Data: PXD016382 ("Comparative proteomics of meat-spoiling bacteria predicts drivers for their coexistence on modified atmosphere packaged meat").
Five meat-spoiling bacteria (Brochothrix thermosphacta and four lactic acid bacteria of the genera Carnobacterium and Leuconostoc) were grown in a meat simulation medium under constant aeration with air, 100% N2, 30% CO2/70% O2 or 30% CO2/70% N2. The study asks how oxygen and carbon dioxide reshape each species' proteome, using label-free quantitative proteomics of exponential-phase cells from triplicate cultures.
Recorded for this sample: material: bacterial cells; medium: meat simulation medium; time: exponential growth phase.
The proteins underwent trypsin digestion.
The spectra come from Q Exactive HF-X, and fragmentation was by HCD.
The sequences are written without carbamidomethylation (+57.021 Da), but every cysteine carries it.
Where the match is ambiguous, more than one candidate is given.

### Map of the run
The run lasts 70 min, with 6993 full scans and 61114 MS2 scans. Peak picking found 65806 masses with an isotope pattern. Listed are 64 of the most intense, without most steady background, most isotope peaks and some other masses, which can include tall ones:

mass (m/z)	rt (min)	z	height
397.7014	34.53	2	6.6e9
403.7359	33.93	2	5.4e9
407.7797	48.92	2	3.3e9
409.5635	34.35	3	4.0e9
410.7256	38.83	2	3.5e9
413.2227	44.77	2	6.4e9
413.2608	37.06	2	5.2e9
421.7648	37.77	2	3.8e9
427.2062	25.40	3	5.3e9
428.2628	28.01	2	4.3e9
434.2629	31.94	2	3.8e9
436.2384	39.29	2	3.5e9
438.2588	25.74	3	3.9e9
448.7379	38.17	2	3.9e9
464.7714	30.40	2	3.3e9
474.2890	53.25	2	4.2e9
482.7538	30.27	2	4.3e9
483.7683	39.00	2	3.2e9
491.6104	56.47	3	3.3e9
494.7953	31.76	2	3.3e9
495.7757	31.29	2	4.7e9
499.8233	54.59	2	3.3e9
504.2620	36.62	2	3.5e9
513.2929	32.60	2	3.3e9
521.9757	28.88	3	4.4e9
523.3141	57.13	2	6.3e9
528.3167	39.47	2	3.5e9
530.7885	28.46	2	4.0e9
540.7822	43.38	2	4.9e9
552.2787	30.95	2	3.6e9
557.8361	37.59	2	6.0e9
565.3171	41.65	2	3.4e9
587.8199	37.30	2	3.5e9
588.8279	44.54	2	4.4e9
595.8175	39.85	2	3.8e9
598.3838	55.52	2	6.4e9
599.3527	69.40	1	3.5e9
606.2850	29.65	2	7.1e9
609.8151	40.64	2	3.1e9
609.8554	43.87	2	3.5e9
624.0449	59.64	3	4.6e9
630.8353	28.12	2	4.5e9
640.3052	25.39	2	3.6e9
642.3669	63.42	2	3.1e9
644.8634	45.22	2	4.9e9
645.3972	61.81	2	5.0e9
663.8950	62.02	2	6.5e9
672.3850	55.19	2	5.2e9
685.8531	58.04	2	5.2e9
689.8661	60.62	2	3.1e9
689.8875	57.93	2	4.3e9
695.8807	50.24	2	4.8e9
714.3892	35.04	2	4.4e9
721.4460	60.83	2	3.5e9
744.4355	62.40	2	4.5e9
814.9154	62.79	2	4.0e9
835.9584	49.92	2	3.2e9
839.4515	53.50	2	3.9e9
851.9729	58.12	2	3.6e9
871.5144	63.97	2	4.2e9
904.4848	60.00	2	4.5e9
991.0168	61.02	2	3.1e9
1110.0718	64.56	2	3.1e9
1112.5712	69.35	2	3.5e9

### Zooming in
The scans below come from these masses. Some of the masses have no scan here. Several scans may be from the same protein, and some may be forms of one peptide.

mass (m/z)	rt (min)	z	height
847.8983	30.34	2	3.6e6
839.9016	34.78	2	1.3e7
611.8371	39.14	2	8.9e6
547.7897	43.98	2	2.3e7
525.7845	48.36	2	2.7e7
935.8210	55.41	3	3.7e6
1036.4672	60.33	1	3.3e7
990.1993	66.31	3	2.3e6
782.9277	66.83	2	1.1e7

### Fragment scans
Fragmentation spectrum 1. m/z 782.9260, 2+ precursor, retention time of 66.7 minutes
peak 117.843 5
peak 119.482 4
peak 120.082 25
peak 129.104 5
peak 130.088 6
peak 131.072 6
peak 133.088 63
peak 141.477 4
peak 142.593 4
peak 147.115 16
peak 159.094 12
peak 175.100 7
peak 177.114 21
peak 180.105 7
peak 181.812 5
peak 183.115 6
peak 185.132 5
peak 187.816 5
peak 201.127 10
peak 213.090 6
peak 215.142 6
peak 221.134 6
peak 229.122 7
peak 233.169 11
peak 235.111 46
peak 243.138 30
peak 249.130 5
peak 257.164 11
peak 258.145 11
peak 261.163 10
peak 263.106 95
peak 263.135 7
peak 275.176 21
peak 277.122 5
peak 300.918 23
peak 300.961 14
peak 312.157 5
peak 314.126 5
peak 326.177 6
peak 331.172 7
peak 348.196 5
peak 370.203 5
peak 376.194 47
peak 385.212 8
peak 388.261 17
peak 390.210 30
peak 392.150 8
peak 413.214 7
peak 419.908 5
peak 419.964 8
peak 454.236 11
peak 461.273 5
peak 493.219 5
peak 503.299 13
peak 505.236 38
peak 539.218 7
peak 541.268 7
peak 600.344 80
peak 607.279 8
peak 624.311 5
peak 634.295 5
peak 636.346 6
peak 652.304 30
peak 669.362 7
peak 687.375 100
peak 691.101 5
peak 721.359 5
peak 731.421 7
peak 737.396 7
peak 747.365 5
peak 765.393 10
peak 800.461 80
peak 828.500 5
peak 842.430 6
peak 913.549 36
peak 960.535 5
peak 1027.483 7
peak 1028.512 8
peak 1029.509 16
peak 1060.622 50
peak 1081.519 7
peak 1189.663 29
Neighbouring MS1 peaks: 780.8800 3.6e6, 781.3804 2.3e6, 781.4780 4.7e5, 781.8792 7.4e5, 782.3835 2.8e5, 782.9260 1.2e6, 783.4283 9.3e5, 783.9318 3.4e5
Top hit: DFIEFILSPDIQK 99%
Protein: Phosphate-binding protein (MX635_08100, A0AAW8RAF7)
Ions assigned: 687.375: y6, 263.106: b2, 600.344: y5, 800.461: y7, 1060.622: y9, 376.194: b3, 235.111: a2, 505.236: b4, 913.549: y8, 390.210: internal-FIE, 243.138: internal-IE, 652.304: b5, 1189.663: y10, 120.082: Imm-F, 275.176: y2, 388.261: y3, 147.115: y1, 233.169: internal-FI-CO, 454.236: internal-PDIQ, 257.164: y2-H2O, 258.145: y2-NH3, 261.163: internal-FI, 201.127: internal-LS, 765.393: b6, 229.122: internal-DI, 669.362: y6-H2O, 737.396: a6, 215.142: internal-IE-CO, 130.088: y1-NH3, 326.177: internal-PDI, 213.090: internal-PD, 183.115: internal-LS-H2O, 624.311: a5, 129.104: y1-H2O, 277.122: internal-EF, 348.196: a3, 634.295: b5-H2O

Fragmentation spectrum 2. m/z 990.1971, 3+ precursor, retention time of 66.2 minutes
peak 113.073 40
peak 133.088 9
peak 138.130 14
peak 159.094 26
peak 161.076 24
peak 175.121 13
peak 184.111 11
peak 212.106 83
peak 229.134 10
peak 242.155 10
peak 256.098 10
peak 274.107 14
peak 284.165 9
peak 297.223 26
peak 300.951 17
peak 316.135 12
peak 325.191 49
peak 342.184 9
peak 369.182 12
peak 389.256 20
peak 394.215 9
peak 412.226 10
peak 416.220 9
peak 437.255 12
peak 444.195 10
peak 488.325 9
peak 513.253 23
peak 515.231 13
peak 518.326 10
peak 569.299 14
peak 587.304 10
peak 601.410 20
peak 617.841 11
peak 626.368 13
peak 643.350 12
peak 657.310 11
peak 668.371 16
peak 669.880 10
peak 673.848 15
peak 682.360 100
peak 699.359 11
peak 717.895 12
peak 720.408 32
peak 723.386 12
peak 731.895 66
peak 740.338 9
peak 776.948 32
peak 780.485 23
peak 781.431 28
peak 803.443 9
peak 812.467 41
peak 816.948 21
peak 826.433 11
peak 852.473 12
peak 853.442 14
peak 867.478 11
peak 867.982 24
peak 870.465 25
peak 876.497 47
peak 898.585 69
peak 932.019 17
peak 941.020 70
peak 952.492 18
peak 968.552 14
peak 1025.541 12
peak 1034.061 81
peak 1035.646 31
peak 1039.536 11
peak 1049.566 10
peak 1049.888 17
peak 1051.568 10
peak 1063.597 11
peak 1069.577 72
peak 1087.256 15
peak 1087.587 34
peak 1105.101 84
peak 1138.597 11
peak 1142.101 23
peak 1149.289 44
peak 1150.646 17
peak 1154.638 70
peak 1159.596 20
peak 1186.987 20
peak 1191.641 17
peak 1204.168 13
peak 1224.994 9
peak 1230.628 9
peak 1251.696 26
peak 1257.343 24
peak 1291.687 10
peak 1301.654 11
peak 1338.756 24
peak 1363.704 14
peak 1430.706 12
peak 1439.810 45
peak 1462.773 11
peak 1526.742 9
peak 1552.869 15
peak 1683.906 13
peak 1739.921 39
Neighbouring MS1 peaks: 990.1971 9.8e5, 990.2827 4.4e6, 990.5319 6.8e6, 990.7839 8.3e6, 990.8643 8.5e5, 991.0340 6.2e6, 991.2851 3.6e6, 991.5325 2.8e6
Top hit: GESITVVGSSALQPLVEAAGEEFATAHLGK 90%
Protein: Phosphate-binding protein (MX635_08100, A0AAW8RAF7)
Ions assigned: 1439.810: b15, 1739.921: y17, 870.465: y17 2+, 1142.101: y23 2+, 1159.596: y11, 1191.641: y24 2+, 668.371: b7-H2O, 569.299: b6-H2O, 274.107: b3, 626.368: y6, 1430.706: y14, 437.255: y4-NH3, 369.182: b4-H2O, 1301.654: y13, 587.304: b6, 1291.687: y26 2+, 256.098: b3-H2O, 1230.628: y12

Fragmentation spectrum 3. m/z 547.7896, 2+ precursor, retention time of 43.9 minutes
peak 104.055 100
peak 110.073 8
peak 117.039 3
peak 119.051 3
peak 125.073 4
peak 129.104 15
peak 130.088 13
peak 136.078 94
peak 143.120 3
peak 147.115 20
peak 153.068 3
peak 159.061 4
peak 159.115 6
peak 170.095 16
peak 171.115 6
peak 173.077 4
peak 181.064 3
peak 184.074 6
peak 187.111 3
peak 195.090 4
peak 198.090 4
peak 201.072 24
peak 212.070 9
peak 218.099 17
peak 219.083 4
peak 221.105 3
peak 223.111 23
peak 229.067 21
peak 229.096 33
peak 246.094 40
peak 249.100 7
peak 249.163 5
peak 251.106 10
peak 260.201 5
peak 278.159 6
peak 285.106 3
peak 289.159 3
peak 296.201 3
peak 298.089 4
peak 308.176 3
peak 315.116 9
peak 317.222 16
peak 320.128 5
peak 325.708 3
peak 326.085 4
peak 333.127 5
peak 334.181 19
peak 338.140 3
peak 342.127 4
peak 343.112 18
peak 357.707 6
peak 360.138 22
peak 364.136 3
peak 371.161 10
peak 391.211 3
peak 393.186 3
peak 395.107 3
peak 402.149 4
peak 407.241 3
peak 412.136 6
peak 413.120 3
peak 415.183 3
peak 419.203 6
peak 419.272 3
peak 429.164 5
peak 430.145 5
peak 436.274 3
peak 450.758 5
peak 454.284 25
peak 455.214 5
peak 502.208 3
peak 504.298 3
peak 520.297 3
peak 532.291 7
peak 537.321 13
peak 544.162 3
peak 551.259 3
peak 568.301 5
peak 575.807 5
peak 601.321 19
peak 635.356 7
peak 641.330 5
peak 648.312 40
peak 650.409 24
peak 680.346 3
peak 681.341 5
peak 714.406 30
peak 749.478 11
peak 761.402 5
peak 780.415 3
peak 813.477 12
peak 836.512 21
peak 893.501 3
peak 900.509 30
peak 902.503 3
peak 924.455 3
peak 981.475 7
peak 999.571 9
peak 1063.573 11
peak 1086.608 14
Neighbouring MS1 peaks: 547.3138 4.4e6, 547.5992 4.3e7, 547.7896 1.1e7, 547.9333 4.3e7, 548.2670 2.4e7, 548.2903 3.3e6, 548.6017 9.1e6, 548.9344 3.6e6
Top hit: LGYLPSADMK 99%
Protein: Phosphate-binding protein (MX635_08100, A0AAW8RAF7)
Ions assigned: 104.055: Imm-M, 136.078: Imm-Y, 648.312: y6, 147.115: y1, 334.181: b3, 129.104: y1-H2O, 130.088: y1-NH3, 371.161: internal-PSAD, 278.159: y2, 171.115: b2, 761.402: y7, 393.186: y3, 143.120: a2, 551.259: y5, 502.208: internal-PSADM

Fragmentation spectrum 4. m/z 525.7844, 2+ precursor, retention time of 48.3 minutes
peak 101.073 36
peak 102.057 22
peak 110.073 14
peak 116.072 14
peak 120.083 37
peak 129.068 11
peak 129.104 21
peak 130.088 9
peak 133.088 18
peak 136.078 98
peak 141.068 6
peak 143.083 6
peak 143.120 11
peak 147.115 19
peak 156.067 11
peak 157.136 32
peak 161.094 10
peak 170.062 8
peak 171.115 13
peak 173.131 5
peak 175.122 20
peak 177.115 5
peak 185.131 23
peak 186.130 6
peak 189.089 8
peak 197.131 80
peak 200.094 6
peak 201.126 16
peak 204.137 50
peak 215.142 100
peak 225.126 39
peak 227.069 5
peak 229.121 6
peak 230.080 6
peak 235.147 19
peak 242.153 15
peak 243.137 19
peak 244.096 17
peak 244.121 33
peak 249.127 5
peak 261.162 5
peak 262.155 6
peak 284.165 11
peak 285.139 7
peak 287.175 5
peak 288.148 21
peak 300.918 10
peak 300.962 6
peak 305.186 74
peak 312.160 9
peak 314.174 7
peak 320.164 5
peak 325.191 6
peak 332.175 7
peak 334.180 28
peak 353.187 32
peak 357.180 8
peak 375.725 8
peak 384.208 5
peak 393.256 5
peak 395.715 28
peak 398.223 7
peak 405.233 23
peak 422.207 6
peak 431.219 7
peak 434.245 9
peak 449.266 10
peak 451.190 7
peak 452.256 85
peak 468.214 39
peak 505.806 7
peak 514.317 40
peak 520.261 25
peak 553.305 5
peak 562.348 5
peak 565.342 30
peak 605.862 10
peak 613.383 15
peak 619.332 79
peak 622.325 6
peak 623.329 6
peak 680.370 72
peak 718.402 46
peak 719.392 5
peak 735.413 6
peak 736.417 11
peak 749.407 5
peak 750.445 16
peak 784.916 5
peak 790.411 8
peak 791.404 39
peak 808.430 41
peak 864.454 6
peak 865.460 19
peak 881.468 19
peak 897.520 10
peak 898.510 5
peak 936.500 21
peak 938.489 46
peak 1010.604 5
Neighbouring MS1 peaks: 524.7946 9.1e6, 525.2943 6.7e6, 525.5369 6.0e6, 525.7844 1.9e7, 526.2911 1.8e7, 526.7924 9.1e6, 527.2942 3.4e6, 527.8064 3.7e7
Top hit: ELQDIFTGK 99%
Protein: Phosphate-binding protein (MX635_08100, A0AAW8RAF7)
Ions assigned: 215.142: a2, 452.256: y4, 305.186: y3, 680.370: y6, 204.137: y2, 808.430: y7, 225.126: b2-H2O, 791.404: y7-NH3, 468.214: b4-H2O, 120.083: Imm-F, 101.073: Imm-Q, 353.187: b3-H2O, 565.342: y5, 395.715: y7-H2O 2+, 102.057: a1, 129.104: y1-H2O, 243.137: b2, 147.115: y1, 434.245: y4-H2O, 130.088: y1-NH3, 357.180: internal-LQD, 332.175: y6-NH3 2+, 287.175: y3-H2O
Likely also present: LGYVVDMVR (2+), giving 171.115: b2, 175.122: y1, 334.180: b3, 405.233: y3, 520.261: y4, 619.332: y5, 718.402: y6, 881.468: y7, 938.489: y8

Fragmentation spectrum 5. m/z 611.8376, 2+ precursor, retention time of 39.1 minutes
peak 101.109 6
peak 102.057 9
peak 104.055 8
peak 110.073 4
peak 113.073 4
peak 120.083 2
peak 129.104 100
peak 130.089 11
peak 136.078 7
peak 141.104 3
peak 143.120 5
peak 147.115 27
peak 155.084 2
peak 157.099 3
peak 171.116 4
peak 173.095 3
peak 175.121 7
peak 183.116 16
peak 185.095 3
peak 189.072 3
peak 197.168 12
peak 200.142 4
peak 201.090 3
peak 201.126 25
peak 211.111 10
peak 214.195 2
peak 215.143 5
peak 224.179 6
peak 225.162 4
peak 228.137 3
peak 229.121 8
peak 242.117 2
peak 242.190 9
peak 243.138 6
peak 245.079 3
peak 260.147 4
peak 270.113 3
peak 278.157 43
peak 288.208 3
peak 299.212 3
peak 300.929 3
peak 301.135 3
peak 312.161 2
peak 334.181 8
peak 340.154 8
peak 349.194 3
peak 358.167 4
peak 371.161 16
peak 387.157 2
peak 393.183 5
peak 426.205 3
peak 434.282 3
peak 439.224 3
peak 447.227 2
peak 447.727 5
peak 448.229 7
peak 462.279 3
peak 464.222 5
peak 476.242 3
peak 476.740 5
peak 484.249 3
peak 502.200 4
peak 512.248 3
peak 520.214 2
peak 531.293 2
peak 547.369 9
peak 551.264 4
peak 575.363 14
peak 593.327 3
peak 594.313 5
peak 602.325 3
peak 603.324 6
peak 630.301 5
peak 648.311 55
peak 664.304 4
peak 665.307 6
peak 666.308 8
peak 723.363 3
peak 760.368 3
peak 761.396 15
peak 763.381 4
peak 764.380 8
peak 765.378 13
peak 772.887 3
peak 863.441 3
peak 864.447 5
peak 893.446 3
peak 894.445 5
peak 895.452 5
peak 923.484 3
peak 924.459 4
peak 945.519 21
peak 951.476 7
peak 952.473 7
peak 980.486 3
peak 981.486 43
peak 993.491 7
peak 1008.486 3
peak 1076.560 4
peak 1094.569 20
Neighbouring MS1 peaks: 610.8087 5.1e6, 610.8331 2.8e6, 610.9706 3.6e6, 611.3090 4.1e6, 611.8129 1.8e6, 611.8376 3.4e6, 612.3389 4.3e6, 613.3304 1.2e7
Compared with scan 3, the neutral mass is about 128.10 Da heavier. Shared peaks include scan 3's y1, y2, y3, y6 and y7. Shifted by that mass: that scan's b2 to 299.212 (b3 here), b3 to 462.279 (b4 here).
Top hit: KLGYLPSADMK 99%
Protein: Phosphate-binding protein (MX635_08100, A0AAW8RAF7)
Ions assigned: 129.104: y1-H2O, 648.311: y6, 278.157: y2, 981.486: y9, 147.115: y1, 945.519: b9, 1094.569: y10, 371.161: internal-PSAD, 761.396: y7, 575.363: b5, 130.089: y1-NH3, 547.369: a5, 242.190: b2, 334.181: internal-LGY, 104.055: Imm-M, 136.078: Imm-Y, 101.109: a1, 603.324: parent-NH3 2+, 224.179: b2-H2O, 143.120: internal-LG-CO, 630.301: y6-H2O, 464.222: y4, 393.183: y3, 924.459: y8, 171.116: internal-LG, 1076.560: b10, 225.162: b2-NH3, 260.147: y2-H2O, 502.200: internal-PSADM, 157.099: internal-PS-CO, 462.279: b4, 434.282: a4, 299.212: b3, 185.095: internal-PS, 214.195: a2

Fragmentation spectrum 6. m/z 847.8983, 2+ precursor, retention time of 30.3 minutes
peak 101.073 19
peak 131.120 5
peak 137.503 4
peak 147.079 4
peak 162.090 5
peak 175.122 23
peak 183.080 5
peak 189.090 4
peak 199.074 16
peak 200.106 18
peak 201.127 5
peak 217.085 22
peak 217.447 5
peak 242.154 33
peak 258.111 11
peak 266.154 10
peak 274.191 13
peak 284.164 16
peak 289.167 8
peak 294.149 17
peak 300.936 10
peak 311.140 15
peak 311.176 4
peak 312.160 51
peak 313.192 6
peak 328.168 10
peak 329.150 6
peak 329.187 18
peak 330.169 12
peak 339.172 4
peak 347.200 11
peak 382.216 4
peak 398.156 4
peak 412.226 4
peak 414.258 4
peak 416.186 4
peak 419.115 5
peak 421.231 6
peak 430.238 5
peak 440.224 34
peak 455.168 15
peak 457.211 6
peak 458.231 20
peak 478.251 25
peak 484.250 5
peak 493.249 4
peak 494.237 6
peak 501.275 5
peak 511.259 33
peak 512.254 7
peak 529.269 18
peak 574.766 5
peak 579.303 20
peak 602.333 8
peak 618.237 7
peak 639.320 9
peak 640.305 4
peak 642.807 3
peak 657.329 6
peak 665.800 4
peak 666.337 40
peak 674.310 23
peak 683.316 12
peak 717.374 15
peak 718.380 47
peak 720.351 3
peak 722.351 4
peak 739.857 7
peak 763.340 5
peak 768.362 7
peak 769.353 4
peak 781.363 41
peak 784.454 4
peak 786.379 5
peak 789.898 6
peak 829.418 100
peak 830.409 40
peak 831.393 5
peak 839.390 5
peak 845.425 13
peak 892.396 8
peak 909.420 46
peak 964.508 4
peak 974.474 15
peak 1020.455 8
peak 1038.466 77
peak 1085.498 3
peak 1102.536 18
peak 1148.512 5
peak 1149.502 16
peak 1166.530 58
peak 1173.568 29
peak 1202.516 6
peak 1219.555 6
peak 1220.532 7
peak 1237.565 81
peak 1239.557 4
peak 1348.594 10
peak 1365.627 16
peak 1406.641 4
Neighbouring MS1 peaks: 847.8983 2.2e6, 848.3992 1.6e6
Top hit: ESIQAQEQDSTGM[Oxidation]VR 99%
Protein: Phosphate-binding protein (MX635_08100, A0AAW8RAF7)
Ions assigned: 1237.565: y11, 1038.466: y9, 1166.530: y10, 312.160: b3-H2O, 909.420: y8, 781.363: y7, 666.337: y6, 440.224: b4-H2O, 242.154: internal-IQ, 511.259: b5-H2O, 1173.568: y11-CH4SO, 478.251: y4, 674.310: y12-H2O 2+, 175.122: y1, 217.085: b2, 458.231: b4, 579.303: y5, 101.073: Imm-Q, 329.187: internal-SIQ, 200.106: internal-QA, 529.269: b5, 199.074: b2-H2O, 1365.627: y12, 1149.502: y10-NH3, 974.474: y9-CH4SO, 311.140: internal-AQE-H2O, 274.191: y2, 845.425: y8-CH4SO, 330.169: b3, 683.316: y12 2+, 258.111: internal-QE, 1348.594: y12-NH3, 328.168: internal-QAQ, 639.320: b6-H2O, 892.396: y8-NH3, 602.333: y6-CH4SO, 1020.455: y9-H2O, 768.362: b7-H2O, 1220.532: y11-NH3, 739.857: y13 2+, 657.329: b6, 313.192: internal-IQA, 1219.555: y11-H2O, 457.211: internal-QAQE, 421.231: y3, 329.150: internal-AQE, 839.390: parent-NH3 2+, 574.766: y10-H2O 2+, 1148.512: y10-H2O, 430.238: a4, 201.127: internal-SI, 786.379: b7, 501.275: a5, 189.090: a2, 640.305: b6-NH3, 769.353: b7-NH3, 311.176: internal-SIQ-H2O

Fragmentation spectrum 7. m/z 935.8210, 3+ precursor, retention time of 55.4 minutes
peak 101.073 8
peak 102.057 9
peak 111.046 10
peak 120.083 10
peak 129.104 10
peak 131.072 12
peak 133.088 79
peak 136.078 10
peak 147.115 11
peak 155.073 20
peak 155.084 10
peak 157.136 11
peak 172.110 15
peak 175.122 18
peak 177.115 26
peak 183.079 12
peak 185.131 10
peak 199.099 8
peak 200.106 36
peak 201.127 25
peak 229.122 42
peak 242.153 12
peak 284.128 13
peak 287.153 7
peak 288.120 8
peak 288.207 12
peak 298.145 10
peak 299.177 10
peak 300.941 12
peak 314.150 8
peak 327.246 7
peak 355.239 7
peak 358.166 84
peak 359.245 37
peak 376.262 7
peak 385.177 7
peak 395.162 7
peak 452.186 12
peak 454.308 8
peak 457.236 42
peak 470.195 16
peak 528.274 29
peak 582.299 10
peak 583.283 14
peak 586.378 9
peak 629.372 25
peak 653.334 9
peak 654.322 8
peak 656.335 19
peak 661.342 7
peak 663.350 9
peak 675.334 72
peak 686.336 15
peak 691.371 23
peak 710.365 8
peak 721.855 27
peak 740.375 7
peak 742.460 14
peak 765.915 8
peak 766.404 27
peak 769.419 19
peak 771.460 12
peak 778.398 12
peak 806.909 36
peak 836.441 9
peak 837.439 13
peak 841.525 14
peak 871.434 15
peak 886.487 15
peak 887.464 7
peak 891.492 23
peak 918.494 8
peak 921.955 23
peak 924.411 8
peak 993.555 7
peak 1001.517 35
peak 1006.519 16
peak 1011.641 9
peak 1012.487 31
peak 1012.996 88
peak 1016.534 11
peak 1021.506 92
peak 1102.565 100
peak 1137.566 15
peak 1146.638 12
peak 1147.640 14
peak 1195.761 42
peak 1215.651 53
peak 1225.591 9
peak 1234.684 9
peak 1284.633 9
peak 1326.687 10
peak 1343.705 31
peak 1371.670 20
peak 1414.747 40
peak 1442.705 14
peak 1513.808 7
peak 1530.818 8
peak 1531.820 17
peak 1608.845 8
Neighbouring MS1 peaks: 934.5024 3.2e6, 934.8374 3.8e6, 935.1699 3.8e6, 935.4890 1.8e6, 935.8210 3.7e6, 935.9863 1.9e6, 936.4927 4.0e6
Top hit: not identified

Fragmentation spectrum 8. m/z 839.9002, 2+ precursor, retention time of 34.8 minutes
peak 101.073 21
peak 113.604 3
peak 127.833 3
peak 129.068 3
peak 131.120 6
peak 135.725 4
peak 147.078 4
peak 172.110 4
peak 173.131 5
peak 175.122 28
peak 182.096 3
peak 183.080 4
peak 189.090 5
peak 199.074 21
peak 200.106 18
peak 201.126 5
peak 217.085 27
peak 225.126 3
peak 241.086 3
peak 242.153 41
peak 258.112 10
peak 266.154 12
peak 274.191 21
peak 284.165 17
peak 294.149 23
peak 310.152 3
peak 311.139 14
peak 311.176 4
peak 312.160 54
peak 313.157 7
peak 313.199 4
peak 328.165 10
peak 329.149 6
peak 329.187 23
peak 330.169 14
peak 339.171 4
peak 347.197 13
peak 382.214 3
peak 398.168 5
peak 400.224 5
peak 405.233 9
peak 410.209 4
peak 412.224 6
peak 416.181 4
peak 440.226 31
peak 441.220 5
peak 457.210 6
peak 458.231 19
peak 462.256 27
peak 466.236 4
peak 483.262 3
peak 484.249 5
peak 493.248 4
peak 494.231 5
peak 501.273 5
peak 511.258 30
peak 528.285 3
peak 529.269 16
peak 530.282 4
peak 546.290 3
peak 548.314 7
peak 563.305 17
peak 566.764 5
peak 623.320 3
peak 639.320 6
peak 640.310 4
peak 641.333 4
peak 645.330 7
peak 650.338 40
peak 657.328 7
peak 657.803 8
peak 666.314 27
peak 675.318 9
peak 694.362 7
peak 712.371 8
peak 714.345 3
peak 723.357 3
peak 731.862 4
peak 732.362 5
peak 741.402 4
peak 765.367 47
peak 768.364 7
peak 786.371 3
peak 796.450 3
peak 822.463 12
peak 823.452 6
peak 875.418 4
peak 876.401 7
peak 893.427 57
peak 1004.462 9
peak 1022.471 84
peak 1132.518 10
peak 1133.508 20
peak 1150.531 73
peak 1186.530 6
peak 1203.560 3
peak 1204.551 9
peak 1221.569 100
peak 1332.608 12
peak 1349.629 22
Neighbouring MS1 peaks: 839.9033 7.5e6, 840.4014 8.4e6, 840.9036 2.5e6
Relative to scan 6, the neutral mass is about 16.00 Da lighter. Recurring here: scan 6's b2, b3, b4, b5, b6, b7, y1 and y2. Moved by the same mass: scan 6's y3 to 405.233, y4 to 462.256, y5 to 563.305, y6 to 650.338, y7 to 765.367.
Top hit: ESIQAQEQDSTGMVR 99%
Protein: Phosphate-binding protein (MX635_08100, A0AAW8RAF7)
Ions assigned: 1221.569: y11, 1022.471: y9, 1150.531: y10, 893.427: y8, 312.160: b3-H2O, 765.367: y7, 242.153: internal-IQ, 650.338: y6, 511.258: b5-H2O, 175.122: y1, 217.085: b2, 462.256: y4, 666.314: y12-H2O 2+, 329.187: internal-SIQ, 1349.629: y12, 101.073: Imm-Q, 199.074: b2-H2O, 274.191: y2, 1133.508: y10-NH3, 458.231: b4, 200.106: internal-QA, 563.305: y5, 529.269: b5, 330.169: b3, 311.139: internal-AQE-H2O, 1332.608: y12-NH3, 328.165: internal-QAQ, 258.112: internal-QE, 1132.518: y10-H2O, 1204.551: y11-NH3, 675.318: y12 2+, 1004.462: y9-H2O, 405.233: y3, 657.328: b6, 876.401: y8-NH3, 768.364: b7-H2O, 457.210: internal-QAQE, 639.320: b6-H2O, 329.149: internal-AQE, 201.126: internal-SI, 566.764: y10-H2O 2+, 732.362: y13 2+ isotope, 501.273: a5, 173.131: internal-SI-CO, 189.090: a2, 400.224: internal-SIQA, 172.110: internal-QA-CO, 731.862: y13 2+, 311.176: internal-SIQ-H2O, 875.418: y8-H2O, 786.371: b7, 1203.560: y11-H2O

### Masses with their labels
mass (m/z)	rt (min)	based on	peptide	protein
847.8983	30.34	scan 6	ESIQAQEQDSTGM[Oxidation]VR	Phosphate-binding protein (A0AAW8RAF7)
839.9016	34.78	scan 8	ESIQAQEQDSTGMVR	Phosphate-binding protein (A0AAW8RAF7)
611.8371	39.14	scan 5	KLGYLPSADMK	Phosphate-binding protein (A0AAW8RAF7)
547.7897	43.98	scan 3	LGYLPSADMK	Phosphate-binding protein (A0AAW8RAF7)
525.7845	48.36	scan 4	ELQDIFTGK	Phosphate-binding protein (A0AAW8RAF7)
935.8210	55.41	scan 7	unassigned	-
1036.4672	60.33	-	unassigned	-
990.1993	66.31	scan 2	GESITVVGSSALQPLVEAAGEEFATAHLGK	Phosphate-binding protein (A0AAW8RAF7)
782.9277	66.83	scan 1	DFIEFILSPDIQK	Phosphate-binding protein (A0AAW8RAF7)

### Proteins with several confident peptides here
- Scans 1, 2, 3, 4, 5, 6 and 8: 6 peptides of Phosphate-binding protein (MX635_08100, A0AAW8RAF7). These scans cover residues 29-58, 126-134, 172-186, 248-260 and 265-275 of its 288 residues.